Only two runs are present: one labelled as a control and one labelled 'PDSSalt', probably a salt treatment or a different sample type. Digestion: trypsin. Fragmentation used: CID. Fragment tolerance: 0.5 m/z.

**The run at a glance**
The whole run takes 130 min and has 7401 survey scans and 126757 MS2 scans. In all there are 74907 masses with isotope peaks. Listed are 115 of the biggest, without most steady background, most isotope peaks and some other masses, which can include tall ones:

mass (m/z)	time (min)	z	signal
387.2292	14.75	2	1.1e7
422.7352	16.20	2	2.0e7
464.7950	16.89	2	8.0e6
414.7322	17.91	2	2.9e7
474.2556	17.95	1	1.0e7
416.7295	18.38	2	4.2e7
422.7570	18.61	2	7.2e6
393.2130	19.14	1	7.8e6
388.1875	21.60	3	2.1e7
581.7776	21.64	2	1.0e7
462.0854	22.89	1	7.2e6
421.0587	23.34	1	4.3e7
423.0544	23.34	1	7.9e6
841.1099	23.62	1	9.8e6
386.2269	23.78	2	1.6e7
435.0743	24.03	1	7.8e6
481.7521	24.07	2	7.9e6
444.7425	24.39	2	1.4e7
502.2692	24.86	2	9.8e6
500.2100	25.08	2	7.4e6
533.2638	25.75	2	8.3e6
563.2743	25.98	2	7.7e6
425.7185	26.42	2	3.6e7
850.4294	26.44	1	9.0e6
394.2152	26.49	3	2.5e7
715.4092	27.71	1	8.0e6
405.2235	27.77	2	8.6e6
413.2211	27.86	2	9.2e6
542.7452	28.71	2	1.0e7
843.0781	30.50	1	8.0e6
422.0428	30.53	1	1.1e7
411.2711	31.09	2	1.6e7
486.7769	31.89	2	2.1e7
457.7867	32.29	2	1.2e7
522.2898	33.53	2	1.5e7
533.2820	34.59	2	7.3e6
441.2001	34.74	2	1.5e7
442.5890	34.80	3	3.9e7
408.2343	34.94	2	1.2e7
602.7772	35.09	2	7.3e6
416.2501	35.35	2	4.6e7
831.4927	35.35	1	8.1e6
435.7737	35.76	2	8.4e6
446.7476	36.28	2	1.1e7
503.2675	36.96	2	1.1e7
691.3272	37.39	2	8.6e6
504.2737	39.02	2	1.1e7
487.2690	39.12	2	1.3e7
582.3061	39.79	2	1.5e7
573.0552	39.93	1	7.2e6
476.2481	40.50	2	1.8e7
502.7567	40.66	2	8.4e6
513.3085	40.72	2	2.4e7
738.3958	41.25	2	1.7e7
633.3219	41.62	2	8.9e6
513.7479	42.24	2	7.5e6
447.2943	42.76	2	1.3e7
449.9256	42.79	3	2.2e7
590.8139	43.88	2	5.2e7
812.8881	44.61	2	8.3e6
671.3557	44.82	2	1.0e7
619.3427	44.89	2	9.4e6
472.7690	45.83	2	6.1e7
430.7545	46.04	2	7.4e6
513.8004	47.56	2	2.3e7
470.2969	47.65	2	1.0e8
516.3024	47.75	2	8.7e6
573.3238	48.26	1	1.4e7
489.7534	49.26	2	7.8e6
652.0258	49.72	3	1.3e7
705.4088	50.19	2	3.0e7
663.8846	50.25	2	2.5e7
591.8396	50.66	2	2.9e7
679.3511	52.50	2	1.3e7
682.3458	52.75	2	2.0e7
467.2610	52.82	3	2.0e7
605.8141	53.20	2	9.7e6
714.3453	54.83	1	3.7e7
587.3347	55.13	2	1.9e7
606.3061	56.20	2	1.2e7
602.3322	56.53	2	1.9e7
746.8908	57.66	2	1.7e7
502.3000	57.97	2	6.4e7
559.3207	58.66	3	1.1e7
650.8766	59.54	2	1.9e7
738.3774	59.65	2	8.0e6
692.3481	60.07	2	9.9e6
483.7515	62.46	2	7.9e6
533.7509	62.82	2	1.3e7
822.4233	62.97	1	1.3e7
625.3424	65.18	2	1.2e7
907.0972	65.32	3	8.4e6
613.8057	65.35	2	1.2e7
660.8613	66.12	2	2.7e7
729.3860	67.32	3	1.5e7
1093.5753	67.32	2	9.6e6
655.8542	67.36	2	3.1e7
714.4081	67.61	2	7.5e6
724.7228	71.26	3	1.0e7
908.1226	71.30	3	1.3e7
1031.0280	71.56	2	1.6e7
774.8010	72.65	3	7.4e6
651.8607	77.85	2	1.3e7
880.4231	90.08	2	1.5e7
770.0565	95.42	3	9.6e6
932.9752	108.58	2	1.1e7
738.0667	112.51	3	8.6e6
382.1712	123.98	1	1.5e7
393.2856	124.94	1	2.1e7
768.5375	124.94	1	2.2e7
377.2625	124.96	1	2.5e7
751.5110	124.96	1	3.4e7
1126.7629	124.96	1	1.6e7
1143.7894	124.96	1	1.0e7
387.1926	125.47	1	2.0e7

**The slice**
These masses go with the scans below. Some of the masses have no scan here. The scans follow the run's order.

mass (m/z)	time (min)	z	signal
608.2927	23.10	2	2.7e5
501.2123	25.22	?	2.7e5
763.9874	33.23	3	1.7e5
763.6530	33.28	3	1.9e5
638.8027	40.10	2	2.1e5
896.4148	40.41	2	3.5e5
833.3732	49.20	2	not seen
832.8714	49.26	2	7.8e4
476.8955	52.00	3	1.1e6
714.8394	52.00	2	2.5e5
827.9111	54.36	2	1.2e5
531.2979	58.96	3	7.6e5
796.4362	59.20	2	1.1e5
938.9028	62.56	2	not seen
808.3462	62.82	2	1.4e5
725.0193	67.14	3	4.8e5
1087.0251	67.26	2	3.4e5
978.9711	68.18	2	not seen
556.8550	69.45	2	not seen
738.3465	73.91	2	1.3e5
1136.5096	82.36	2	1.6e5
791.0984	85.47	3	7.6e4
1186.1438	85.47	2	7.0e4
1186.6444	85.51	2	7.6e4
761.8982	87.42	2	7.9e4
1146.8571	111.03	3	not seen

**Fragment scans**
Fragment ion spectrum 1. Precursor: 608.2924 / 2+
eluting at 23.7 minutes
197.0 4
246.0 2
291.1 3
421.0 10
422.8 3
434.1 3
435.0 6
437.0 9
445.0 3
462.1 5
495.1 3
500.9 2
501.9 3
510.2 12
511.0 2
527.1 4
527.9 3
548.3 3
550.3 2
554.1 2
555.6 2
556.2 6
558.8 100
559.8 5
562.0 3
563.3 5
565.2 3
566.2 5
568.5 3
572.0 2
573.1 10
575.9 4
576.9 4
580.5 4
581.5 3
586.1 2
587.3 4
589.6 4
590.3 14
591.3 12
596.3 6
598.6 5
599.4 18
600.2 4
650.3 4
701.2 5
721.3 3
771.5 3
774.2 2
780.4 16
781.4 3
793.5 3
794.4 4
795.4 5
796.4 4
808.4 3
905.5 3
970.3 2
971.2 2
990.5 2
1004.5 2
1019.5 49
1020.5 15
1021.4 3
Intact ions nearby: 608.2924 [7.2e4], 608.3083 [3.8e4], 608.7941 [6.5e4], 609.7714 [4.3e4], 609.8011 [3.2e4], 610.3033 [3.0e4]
Match: VPPNSASMGEAR
Probability: 99%
Labelled peaks: 197.0 b2 | 246.0 y2 | 495.1 b5 | 510.2 y10 2+ | 548.3 b6-H2O | 558.8 y11 2+ | 563.3 y5 | 566.2 b6 | 599.4 p-H2O 2+ | 650.3 y6 | 721.3 y7 | 808.4 y8 | 970.3 b10 | 1019.5 y10 | 1020.5 y10 iso1

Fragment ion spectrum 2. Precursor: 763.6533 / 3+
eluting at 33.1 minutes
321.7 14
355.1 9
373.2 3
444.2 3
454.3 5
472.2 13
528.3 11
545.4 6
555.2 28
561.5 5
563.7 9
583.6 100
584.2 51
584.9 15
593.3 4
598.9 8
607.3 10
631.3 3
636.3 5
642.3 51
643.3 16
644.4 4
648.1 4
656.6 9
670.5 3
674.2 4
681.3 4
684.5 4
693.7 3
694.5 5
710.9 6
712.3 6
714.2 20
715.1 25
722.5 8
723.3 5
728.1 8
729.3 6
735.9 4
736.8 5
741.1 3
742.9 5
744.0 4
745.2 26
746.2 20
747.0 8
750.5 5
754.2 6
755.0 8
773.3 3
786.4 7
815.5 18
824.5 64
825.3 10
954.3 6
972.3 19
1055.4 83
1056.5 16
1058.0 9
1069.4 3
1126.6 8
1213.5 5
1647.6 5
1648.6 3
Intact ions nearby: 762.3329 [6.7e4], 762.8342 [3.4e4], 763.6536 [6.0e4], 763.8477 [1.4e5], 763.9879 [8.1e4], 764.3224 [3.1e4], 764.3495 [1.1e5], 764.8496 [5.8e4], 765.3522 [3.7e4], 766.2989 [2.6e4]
Match: AHAAAQEAYDEDDEMPGGGAQR
Probability: 90%
Labelled peaks: 321.7 y7 2+ | 528.3 y6-NH3 | 545.4 y6 | 631.3 y12 2+ | 642.3 y7 | 643.3 y7 iso1 | 694.5 b13 2+ | 722.5 a8 | 773.3 y8 | 815.5 b15-H2O 2+ | 824.5 b15 2+ | 1058.0 b21 2+ | 1647.6 b15 | 1648.6 b15 iso1

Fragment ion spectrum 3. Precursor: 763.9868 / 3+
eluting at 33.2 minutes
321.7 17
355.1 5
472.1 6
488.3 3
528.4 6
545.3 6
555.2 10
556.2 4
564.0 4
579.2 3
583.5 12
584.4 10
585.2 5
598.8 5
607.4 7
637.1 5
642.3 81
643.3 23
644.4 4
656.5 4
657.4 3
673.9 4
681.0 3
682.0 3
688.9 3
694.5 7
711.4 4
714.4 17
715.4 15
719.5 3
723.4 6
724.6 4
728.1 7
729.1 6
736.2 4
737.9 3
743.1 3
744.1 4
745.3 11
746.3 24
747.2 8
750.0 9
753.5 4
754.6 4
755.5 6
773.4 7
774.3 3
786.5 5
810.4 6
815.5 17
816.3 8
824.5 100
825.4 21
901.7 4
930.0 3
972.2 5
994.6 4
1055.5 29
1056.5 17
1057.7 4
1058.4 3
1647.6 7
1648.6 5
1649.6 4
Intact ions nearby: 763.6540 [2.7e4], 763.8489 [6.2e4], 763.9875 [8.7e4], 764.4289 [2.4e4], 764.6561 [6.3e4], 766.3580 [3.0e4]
Match: AHAAAQEAYDEDDEMPGGGAQR via the M+1 peak
Probability: 99%
Labelled peaks: 321.7 y7 2+ | 488.3 y5 | 545.3 y6 | 579.2 b11 2+ | 642.3 y7 | 643.3 y7 iso1 | 688.9 y13 2+ | 694.5 b13 2+ | 750.0 b14-H2O 2+ | 773.4 y8 | 774.3 y8 iso1 | 815.5 b15-H2O 2+ | 824.5 b15 2+ | 930.0 b18 2+ | 1647.6 b15 | 1648.6 b15 iso1

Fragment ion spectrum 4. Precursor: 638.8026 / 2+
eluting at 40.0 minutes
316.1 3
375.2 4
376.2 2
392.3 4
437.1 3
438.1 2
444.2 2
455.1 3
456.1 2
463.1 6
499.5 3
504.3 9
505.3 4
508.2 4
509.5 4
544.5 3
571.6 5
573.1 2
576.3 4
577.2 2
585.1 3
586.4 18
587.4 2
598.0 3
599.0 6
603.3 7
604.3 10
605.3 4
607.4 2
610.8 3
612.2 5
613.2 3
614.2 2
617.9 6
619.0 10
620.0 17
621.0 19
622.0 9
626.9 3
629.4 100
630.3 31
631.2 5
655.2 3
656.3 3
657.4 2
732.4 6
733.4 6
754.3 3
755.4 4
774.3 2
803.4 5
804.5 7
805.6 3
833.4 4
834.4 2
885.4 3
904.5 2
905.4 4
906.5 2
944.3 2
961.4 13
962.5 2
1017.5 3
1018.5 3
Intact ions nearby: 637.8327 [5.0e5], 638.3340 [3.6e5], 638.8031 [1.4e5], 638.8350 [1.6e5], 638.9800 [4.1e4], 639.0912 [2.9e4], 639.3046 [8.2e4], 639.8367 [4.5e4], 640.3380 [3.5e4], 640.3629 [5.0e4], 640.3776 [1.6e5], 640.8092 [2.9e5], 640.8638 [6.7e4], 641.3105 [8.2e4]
Match: WEQEQIANMK
Probability: 99%
Labelled peaks: 316.1 b2 | 444.2 b3 | 463.1 y4 | 573.1 b4 | 576.3 y5 | 629.4 p-H2O 2+ | 833.4 y7 | 834.4 y7 iso1 | 885.4 b7 | 961.4 y8 | 962.5 y8 iso1

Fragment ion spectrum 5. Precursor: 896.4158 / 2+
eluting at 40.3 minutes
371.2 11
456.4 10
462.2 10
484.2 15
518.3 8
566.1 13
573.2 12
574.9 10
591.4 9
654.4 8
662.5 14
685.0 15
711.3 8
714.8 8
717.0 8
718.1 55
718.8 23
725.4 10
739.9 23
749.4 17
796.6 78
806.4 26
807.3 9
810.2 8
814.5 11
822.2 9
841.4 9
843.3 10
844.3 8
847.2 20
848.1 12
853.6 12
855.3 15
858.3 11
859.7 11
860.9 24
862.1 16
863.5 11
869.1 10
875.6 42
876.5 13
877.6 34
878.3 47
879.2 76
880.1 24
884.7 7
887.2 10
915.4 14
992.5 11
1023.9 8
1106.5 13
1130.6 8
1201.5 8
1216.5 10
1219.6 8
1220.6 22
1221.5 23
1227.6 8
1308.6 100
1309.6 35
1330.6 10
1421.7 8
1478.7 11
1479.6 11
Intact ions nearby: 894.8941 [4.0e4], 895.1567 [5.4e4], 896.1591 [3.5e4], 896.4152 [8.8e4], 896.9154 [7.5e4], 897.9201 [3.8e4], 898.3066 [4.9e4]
Match: AEIGISDNDAGSAESVEK
Probability: 99%
Labelled peaks: 371.2 b4 | 456.4 a5 | 462.2 y4 | 484.2 b5 | 591.4 y5 | 662.5 y6 | 711.3 y14 2+ | 739.9 y15 2+ | 749.4 y7 | 796.6 y16 2+ | 806.4 y8 | 807.3 y8 iso1 | 860.9 y17 2+ | 877.6 y9 | 915.4 b9 | 992.5 y10 | 1106.5 y11 | 1130.6 b12 | 1201.5 b13 | 1221.5 y12 | 1308.6 y13 | 1309.6 y13 iso1 | 1330.6 b14 | 1421.7 y14 | 1478.7 y15 | 1479.6 y15 iso1

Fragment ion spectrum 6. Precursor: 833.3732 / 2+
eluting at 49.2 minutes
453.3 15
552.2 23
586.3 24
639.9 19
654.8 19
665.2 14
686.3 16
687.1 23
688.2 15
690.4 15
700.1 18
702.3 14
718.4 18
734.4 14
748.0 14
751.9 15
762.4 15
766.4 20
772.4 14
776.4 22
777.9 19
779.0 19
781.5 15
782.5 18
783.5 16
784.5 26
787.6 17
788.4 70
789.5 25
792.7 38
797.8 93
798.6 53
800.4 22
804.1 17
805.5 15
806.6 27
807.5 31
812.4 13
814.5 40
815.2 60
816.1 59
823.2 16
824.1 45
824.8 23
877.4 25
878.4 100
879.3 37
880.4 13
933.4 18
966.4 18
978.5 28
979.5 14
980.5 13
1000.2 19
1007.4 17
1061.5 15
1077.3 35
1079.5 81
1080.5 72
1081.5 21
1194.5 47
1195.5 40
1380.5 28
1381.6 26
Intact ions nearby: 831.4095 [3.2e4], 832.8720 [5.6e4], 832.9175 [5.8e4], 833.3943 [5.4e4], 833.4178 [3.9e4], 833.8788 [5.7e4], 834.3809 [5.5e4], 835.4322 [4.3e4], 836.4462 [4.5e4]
Match: NGLSVDPSETLGC(+57.02)C(+57.02)R via the M+1 peak
Probability: 85%
Labelled peaks: 453.3 b5-H2O | 552.2 y4 | 586.3 b6 | 665.2 y5 | 766.4 y6 | 824.1 p-H2O 2+ | 877.4 y7-H2O | 1079.5 y9 | 1194.5 y10 | 1195.5 y10 iso1 | 1380.5 y12 | 1381.6 y12 iso1

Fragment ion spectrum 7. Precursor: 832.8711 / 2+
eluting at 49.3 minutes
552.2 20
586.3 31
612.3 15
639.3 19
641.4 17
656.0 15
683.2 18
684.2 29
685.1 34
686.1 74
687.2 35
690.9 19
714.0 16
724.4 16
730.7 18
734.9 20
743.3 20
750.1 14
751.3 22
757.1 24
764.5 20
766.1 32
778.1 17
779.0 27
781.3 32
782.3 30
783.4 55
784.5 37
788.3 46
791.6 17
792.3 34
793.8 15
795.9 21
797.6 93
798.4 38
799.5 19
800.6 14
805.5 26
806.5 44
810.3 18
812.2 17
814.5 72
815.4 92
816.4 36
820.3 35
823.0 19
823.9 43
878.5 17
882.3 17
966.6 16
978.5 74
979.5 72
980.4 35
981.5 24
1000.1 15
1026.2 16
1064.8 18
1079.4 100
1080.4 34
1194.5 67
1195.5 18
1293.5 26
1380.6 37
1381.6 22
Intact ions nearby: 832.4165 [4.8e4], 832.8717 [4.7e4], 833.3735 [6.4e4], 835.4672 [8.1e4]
Match: NGLSVDPSETLGC(+57.02)C(+57.02)R
Probability: 99%
Labelled peaks: 552.2 y4 | 586.3 b6 | 683.2 b7 | 690.9 y12 2+ | 823.9 p-H2O 2+ | 882.3 b9-NH3 | 1079.4 y9 | 1080.4 y9 iso1 | 1194.5 y10 | 1195.5 y10 iso1 | 1293.5 y11 | 1380.6 y12 | 1381.6 y12 iso1

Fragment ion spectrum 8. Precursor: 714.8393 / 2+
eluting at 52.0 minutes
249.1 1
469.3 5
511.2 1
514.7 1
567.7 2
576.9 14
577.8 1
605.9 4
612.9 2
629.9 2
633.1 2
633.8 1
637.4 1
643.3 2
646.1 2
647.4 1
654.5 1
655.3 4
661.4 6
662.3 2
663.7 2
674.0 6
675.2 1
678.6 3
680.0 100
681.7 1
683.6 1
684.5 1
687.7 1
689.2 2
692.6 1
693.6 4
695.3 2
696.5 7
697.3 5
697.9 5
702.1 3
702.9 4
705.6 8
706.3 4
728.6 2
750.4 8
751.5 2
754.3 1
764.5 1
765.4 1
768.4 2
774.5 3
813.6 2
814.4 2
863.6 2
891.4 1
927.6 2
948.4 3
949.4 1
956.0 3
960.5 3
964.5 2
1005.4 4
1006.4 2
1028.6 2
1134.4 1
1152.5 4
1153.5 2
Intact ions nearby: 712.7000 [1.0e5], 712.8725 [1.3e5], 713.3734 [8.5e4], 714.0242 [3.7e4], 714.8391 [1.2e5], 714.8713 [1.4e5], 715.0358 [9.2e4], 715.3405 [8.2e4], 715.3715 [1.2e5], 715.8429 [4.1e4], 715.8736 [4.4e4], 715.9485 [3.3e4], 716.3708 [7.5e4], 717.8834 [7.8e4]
Match: YIFGGHVADYMR
Probability: 99%
Labelled peaks: 469.3 y3 | 576.9 y10 2+ | 655.3 y5 | 705.6 p-H2O 2+ | 774.5 b7 | 948.4 y8 | 949.4 y8 iso1 | 960.5 b9 | 1005.4 y9 | 1006.4 y9 iso1 | 1152.5 y10 | 1153.5 y10 iso1

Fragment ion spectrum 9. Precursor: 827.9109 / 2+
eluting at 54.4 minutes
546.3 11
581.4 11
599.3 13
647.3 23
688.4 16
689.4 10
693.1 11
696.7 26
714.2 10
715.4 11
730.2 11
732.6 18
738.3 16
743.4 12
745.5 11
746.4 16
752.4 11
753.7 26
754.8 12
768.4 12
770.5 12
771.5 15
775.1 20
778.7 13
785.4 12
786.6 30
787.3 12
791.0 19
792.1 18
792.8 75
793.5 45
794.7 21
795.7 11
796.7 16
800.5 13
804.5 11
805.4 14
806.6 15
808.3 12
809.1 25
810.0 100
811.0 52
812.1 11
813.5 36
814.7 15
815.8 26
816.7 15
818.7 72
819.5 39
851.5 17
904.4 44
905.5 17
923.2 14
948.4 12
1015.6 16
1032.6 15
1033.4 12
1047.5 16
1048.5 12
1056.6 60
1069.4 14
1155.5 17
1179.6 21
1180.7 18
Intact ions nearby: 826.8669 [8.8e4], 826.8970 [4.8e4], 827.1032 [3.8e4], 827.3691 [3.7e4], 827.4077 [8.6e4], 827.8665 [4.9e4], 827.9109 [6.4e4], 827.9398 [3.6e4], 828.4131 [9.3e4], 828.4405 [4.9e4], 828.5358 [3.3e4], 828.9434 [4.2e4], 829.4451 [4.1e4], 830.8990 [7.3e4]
Match: FPTEFQGTVTGDINK via the M+1 peak
Probability: 99%
Labelled peaks: 546.3 y5 | 647.3 y6 | 746.4 y7 | 818.7 p-H2O 2+ | 904.4 y9 | 905.5 y9 iso1 | 1032.6 y10 | 1033.4 y10 iso1 | 1179.6 y11 | 1180.7 y11 iso1

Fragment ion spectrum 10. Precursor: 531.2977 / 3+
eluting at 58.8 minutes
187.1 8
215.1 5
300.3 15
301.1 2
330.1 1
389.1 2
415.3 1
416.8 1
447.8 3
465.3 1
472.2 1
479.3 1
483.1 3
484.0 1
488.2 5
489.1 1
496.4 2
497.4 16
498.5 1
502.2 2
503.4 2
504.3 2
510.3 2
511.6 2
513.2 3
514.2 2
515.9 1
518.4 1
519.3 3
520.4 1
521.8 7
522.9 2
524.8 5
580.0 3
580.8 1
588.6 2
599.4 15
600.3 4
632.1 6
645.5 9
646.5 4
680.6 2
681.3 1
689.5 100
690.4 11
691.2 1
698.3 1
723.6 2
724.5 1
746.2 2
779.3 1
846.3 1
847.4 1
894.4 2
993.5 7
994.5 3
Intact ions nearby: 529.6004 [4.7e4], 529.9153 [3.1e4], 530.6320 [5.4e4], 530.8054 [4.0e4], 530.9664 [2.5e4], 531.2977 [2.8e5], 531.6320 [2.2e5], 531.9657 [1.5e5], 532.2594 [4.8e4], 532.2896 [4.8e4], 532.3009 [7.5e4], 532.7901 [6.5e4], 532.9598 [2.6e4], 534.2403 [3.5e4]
Match: TLDSGIHGLVPLVDR
Probability: 99%
Labelled peaks: 187.1 a2 | 215.1 b2 | 300.3 y5 2+ | 389.1 y3 | 447.8 b9 2+ | 488.2 b10-H2O 2+ | 497.4 b10 2+ | 502.2 y4 | 599.4 y5 | 600.3 y5 iso1 | 632.1 y12 2+ | 689.5 y13 2+ | 746.2 y14 2+ | 993.5 b10 | 994.5 b10 iso1

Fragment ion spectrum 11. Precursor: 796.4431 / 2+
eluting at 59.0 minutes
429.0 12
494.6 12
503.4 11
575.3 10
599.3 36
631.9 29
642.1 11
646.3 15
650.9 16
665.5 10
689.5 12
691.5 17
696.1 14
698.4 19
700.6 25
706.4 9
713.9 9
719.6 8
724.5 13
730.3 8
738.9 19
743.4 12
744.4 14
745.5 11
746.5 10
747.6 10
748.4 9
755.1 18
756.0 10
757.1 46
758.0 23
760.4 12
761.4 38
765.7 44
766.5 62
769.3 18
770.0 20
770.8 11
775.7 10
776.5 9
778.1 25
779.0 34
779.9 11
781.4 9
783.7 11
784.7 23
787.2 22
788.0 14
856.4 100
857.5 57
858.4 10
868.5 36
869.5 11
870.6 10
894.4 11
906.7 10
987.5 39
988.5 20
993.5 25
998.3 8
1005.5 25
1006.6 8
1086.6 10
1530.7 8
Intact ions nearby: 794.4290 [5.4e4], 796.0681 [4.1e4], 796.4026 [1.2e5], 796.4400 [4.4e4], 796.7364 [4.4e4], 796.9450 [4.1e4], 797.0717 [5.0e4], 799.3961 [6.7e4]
The same neutral mass as scan 10, at another charge and at about the same time. The peaks in common include scan 10's b10, y5, y12 2+ and y13 2+.
Match: TLDSGIHGLVPLVDR
Probability: 99%
Labelled peaks: 503.4 y9 2+ | 599.3 y5 | 631.9 y12 2+ | 689.5 y13 2+ | 698.4 y6 | 706.4 b7-H2O | 724.5 b7 | 781.4 b8 | 868.5 y8 | 869.5 y8 iso1 | 894.4 b9 | 993.5 b10 | 1005.5 y9 | 1006.6 y9 iso1

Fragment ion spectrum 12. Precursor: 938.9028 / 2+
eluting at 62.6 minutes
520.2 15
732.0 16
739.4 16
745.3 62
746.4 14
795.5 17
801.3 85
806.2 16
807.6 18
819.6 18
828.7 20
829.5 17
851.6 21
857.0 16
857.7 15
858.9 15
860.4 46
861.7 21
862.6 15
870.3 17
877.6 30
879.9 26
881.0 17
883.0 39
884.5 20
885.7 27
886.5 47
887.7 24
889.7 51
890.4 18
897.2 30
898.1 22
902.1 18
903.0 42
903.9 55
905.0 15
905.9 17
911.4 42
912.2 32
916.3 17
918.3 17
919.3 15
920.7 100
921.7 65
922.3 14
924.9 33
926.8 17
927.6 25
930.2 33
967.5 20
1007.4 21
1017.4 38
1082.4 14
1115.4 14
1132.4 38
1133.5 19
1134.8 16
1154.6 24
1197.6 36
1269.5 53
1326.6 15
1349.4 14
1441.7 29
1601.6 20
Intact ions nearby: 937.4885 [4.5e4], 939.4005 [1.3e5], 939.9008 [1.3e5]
Match: GYC(+57.02)QVDFFDPGAAAAC(+57.02)K
Probability: 90%
Labelled peaks: 520.2 y5 | 745.3 y8 | 746.4 y8 iso1 | 860.4 y9 | 870.3 b7 | 930.2 p-H2O 2+ | 1007.4 y10 | 1017.4 b8 | 1115.4 b9-NH3 | 1132.4 b9 | 1133.5 b9 iso1 | 1154.6 y11 | 1269.5 y12

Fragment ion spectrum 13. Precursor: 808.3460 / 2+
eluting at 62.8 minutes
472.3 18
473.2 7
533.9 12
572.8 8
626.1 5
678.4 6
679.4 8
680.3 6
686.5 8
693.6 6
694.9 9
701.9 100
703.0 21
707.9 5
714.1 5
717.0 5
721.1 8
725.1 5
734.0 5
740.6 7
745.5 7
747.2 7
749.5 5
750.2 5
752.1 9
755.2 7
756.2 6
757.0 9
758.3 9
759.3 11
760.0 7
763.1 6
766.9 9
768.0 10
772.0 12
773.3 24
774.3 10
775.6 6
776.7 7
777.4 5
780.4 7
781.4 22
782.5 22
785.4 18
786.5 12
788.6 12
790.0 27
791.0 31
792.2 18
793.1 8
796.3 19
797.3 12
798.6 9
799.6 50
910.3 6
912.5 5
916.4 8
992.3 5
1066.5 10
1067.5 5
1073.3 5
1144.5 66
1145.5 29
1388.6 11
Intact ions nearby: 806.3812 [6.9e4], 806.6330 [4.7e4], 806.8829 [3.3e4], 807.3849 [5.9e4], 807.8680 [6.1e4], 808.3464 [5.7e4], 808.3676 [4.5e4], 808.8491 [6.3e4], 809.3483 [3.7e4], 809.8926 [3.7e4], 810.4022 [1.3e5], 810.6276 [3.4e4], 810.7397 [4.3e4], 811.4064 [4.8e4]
Match: INDEPMMNDSFFR
Probability: 90%
Labelled peaks: 472.3 b4 | 473.2 b4 iso1 | 572.8 y9 2+ | 694.9 y11 2+ | 752.1 y12 2+ | 785.4 y6 | 799.6 p-H2O 2+ | 916.4 y7 | 1144.5 y9 | 1145.5 y9 iso1 | 1388.6 y11

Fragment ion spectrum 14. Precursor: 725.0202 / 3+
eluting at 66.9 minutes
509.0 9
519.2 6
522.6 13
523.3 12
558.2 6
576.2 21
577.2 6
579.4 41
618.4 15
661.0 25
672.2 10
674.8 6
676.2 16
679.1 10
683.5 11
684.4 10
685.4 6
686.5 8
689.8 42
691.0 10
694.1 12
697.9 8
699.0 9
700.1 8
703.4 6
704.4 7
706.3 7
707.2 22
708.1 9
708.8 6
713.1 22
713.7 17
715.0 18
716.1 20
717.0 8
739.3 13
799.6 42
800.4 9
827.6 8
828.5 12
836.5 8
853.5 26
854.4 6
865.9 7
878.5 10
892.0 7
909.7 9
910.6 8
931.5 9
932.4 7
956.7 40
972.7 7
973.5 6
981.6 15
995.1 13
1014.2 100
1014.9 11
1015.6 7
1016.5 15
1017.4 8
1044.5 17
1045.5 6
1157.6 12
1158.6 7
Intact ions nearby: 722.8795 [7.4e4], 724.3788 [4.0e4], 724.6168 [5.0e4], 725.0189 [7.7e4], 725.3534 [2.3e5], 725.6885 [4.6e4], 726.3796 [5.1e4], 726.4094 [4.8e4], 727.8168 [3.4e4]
Match: NPPPPEGIEIIYNYGKEDQ
Probability: 99%
Labelled peaks: 519.2 y4 | 523.3 b10 2+ | 558.2 y5-H2O | 576.2 y5 | 577.2 y5 iso1 | 579.4 b11 2+ | 661.0 b12 2+ | 672.2 b7-NH3 | 686.5 y11 2+ | 708.8 b13-H2O 2+ | 739.3 y6 | 799.6 b14 2+ | 853.5 y7 | 854.4 y7 iso1 | 892.0 b16 2+ | 931.5 b9 | 932.4 b9 iso1 | 956.7 b17 2+ | 981.6 y17 2+ | 1014.2 b18 2+ | 1016.5 y8 | 1017.4 y8 iso1 | 1044.5 b10 | 1045.5 b10 iso1 | 1157.6 b11 | 1158.6 b11 iso1

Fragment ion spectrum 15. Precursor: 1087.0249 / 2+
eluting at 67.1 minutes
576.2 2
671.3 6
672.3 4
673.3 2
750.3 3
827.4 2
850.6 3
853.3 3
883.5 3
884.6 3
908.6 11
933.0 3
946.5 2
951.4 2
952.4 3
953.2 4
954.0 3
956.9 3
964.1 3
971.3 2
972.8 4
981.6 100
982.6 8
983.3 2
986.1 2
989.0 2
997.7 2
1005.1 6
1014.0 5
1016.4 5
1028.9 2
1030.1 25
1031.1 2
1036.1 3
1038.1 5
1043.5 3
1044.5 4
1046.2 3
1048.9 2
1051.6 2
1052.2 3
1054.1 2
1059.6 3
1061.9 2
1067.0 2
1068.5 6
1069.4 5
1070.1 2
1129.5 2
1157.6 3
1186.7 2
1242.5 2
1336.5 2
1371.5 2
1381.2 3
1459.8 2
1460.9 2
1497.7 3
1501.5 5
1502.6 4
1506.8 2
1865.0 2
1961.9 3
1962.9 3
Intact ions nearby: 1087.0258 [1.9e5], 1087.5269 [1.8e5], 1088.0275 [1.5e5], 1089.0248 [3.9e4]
Same neutral mass as scan 14, in a different charge state and at about the same time. The peaks in common include that scan's b10, b11, y5, y7, y8 and y17 2+.
Match: NPPPPEGIEIIYNYGKEDQ
Probability: 99%
Labelled peaks: 576.2 y5 | 671.3 b7-H2O | 853.3 y7 | 884.6 y15 2+ | 933.0 y16 2+ | 981.6 y17 2+ | 1016.4 y8 | 1030.1 y18 2+ | 1044.5 b10 | 1129.5 y9 | 1157.6 b11 | 1242.5 y10 | 1371.5 y11 | 1865.0 y16 | 1961.9 y17 | 1962.9 y17 iso1

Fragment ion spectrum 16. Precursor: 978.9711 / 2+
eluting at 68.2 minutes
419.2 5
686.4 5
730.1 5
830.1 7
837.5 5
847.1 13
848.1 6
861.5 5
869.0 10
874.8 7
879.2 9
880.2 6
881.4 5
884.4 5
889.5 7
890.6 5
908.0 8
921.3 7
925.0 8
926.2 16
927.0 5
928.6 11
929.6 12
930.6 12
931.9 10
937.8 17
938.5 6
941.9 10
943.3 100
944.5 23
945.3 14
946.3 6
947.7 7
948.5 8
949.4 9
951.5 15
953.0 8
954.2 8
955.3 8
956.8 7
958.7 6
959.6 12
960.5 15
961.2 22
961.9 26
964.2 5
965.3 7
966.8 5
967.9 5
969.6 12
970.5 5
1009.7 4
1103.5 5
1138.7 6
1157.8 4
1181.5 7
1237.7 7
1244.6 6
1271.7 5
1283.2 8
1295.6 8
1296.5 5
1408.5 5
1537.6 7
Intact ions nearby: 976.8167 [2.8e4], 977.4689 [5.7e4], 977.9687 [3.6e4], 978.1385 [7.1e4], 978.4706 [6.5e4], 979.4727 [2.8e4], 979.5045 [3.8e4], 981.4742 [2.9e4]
Match: YTVGQINSTEMTDAIWK
Probability: 90%
Labelled peaks: 847.1 y15 2+ | 1181.5 y10 | 1295.6 y11 | 1296.5 y11 iso1

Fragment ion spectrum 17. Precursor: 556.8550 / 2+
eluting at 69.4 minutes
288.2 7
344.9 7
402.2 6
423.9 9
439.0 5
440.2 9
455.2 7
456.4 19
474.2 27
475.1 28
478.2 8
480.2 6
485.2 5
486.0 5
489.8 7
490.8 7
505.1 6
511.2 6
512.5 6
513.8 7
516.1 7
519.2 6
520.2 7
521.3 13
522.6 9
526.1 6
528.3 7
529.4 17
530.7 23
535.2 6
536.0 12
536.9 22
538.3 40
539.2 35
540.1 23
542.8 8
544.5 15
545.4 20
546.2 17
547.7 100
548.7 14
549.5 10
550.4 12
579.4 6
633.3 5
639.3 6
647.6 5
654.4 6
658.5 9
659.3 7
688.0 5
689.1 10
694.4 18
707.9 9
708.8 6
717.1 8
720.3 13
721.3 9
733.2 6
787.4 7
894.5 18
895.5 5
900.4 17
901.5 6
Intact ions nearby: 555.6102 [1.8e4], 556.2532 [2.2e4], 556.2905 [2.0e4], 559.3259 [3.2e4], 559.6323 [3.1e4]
Match: VLLEIASVLR
Probability: 99%
Labelled peaks: 288.2 y2 | 455.2 b4 | 474.2 y4 | 528.3 y5-NH3 | 545.4 y5 | 547.7 p-H2O 2+ | 639.3 b6 | 658.5 y6 | 787.4 y7 | 900.4 y8 | 901.5 y8 iso1

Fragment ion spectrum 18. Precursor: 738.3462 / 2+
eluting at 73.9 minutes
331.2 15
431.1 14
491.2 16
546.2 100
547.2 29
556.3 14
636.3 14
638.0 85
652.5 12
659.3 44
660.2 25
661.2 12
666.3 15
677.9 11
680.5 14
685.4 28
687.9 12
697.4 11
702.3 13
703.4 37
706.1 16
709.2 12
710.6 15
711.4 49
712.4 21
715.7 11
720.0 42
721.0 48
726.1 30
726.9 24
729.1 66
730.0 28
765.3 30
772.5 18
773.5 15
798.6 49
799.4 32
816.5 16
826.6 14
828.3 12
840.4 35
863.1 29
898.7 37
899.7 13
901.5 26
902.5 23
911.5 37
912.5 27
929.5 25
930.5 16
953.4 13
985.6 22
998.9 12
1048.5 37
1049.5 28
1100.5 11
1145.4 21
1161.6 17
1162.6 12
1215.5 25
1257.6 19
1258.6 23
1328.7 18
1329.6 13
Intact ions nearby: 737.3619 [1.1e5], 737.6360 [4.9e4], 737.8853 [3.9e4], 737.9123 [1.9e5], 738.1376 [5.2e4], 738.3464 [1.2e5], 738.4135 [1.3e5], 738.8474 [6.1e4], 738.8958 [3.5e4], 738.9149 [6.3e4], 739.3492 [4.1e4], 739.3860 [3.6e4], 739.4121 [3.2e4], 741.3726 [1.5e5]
Match: FLDFLEGYC(+57.02)PSK
Probability: 99%
Labelled peaks: 331.2 y3 | 491.2 y4 | 636.3 b5 | 711.4 y6 | 712.4 y6 iso1 | 729.1 p-H2O 2+ | 765.3 b6 | 840.4 y7 | 953.4 y8 | 985.6 b8 | 1100.5 y9 | 1145.4 b9 | 1215.5 y10 | 1328.7 y11

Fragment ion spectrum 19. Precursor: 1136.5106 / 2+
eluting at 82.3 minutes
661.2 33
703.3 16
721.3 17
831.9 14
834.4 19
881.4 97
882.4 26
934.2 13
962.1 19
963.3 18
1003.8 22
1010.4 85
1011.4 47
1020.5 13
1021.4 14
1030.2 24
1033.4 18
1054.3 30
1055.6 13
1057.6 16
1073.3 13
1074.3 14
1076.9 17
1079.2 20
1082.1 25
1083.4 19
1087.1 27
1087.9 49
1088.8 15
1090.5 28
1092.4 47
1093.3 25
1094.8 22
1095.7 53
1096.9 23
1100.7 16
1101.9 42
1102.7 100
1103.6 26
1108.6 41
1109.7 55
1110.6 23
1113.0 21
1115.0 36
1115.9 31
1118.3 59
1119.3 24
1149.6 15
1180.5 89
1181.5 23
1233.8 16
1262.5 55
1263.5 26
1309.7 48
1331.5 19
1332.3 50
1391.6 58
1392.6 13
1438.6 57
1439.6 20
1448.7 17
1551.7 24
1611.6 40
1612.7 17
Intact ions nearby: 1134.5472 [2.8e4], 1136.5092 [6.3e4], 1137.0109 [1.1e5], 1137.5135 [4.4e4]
Match: GYELEEIEEGIEGYDELER
Probability: 99%
Labelled peaks: 661.2 y5 | 703.3 b6-H2O | 721.3 b6 | 834.4 b7 | 881.4 y7 | 882.4 y7 iso1 | 962.1 y16 2+ | 1010.4 y8 | 1011.4 y8 iso1 | 1074.3 b9-H2O | 1092.4 b9 | 1093.3 b9 iso1 | 1149.6 b10 | 1180.5 y10 | 1181.5 y10 iso1 | 1262.5 b11 | 1263.5 b11 iso1 | 1309.7 y11 | 1391.6 b12 | 1392.6 b12 iso1 | 1438.6 y12 | 1439.6 y12 iso1 | 1448.7 b13 | 1551.7 y13 | 1611.6 b14 | 1612.7 b14 iso1

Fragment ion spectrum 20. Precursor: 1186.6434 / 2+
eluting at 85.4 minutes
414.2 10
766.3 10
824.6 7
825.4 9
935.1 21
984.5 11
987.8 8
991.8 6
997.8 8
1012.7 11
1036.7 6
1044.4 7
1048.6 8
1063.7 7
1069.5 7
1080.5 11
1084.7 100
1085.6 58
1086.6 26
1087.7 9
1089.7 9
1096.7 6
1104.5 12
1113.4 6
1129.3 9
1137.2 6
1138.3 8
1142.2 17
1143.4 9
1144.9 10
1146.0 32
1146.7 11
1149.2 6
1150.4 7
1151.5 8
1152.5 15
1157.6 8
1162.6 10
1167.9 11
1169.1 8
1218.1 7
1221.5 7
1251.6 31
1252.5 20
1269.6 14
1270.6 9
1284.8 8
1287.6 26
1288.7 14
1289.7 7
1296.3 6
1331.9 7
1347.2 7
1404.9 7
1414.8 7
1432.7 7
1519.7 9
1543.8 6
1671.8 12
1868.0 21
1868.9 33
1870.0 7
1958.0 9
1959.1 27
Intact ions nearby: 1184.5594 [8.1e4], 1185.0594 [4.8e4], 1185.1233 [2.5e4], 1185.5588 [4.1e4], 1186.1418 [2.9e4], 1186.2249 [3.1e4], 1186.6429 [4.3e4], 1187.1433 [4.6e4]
Match: SIFGVPVEEETVPYPSLIPVAK via the M+1 peak
Probability: 99%
Labelled peaks: 414.2 y4 | 824.6 y8 | 984.5 y18 2+ | 987.8 y9 | 1012.7 y19 2+ | 1069.5 b10-H2O | 1084.7 y10 | 1085.6 y10 iso1 | 1269.6 b12-H2O | 1270.6 b12-H2O iso1 | 1284.8 y12 | 1287.6 b12 | 1288.7 b12 iso1 | 1519.7 a14 | 1671.8 y15 | 1868.0 y17 | 1958.0 b18

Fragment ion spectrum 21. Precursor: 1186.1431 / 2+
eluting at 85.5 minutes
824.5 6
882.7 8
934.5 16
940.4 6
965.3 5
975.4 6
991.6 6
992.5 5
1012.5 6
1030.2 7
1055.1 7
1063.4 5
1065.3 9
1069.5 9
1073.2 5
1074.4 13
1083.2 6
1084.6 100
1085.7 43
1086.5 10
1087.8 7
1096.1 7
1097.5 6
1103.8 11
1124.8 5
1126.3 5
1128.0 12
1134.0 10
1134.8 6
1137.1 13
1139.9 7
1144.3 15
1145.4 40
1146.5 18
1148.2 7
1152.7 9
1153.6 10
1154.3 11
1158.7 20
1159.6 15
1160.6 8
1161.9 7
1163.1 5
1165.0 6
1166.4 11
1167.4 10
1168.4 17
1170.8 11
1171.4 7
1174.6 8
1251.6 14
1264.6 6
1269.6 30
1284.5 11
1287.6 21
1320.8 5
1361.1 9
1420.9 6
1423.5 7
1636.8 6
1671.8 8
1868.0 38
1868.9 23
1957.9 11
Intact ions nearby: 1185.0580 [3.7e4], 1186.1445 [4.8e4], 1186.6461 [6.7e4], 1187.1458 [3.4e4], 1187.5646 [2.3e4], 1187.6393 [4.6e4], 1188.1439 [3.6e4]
Match: SIFGVPVEEETVPYPSLIPVAK
Probability: 90%
Labelled peaks: 824.5 y8 | 934.5 y17 2+ | 940.4 b9-H2O | 1012.5 y19 2+ | 1069.5 b10-H2O | 1084.6 y10 | 1085.7 y10 iso1 | 1269.6 b12-H2O | 1287.6 b12 | 1671.8 y15 | 1868.0 y17 | 1868.9 y17 iso1 | 1957.9 b18

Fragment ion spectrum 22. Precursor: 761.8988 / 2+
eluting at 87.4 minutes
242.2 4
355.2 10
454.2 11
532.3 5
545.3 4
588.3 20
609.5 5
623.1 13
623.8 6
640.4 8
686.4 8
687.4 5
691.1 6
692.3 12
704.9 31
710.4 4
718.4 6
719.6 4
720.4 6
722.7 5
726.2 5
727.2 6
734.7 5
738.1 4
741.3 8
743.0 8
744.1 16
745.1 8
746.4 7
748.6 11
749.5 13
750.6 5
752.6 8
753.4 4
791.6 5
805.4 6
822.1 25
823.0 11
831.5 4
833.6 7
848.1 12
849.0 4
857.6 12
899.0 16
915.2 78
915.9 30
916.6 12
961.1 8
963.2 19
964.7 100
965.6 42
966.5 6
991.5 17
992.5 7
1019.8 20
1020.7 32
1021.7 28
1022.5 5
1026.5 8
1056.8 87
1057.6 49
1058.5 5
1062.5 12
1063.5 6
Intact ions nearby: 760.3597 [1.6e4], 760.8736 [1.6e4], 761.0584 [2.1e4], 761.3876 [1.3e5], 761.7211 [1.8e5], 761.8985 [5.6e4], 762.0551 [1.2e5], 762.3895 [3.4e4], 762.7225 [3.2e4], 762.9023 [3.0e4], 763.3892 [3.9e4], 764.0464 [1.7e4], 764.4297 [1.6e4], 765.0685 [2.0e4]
Match: ELAFAGELFDALAR
Probability: 90%
Labelled peaks: 532.3 b5 | 545.3 y5 | 692.3 y6 | 718.4 b7 | 805.4 y7 | 831.5 b8 | 991.5 y9 | 992.5 y9 iso1 | 1062.5 y10 | 1063.5 y10 iso1

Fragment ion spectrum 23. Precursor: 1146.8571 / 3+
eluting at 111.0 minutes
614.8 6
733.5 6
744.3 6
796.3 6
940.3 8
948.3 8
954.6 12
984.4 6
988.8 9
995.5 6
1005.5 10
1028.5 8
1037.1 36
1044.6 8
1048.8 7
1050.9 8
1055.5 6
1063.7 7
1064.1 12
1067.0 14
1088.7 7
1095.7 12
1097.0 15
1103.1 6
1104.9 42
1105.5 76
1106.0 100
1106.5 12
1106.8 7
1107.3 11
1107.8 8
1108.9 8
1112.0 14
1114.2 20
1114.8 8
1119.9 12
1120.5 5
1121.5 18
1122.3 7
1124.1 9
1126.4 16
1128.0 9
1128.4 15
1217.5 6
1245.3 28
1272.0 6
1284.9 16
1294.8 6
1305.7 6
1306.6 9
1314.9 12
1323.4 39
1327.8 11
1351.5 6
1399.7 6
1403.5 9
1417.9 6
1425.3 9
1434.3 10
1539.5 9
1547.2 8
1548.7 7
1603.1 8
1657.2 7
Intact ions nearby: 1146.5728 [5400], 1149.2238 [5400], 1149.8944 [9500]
Match: unidentified

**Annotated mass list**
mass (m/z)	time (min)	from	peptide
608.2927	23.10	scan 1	VPPNSASMGEAR
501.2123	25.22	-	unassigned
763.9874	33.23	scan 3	AHAAAQEAYDEDDEMPGGGAQR via the M+1 peak
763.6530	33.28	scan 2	AHAAAQEAYDEDDEMPGGGAQR
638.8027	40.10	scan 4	WEQEQIANMK
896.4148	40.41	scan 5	AEIGISDNDAGSAESVEK
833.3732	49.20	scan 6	NGLSVDPSETLGC(+57.02)C(+57.02)R via the M+1 peak
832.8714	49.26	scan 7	NGLSVDPSETLGC(+57.02)C(+57.02)R
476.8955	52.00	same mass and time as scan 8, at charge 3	YIFGGHVADYMR
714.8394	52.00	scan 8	YIFGGHVADYMR
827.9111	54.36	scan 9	FPTEFQGTVTGDINK via the M+1 peak
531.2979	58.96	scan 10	TLDSGIHGLVPLVDR
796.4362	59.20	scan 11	TLDSGIHGLVPLVDR
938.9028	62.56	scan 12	GYC(+57.02)QVDFFDPGAAAAC(+57.02)K
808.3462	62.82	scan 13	INDEPMMNDSFFR
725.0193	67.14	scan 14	NPPPPEGIEIIYNYGKEDQ
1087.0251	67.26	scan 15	NPPPPEGIEIIYNYGKEDQ
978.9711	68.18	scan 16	YTVGQINSTEMTDAIWK
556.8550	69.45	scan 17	VLLEIASVLR
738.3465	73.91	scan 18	FLDFLEGYC(+57.02)PSK
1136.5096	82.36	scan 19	GYELEEIEEGIEGYDELER
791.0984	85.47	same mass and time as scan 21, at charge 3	SIFGVPVEEETVPYPSLIPVAK
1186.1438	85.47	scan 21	SIFGVPVEEETVPYPSLIPVAK
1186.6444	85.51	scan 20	SIFGVPVEEETVPYPSLIPVAK via the M+1 peak
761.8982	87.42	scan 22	ELAFAGELFDALAR
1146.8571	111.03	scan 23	unassigned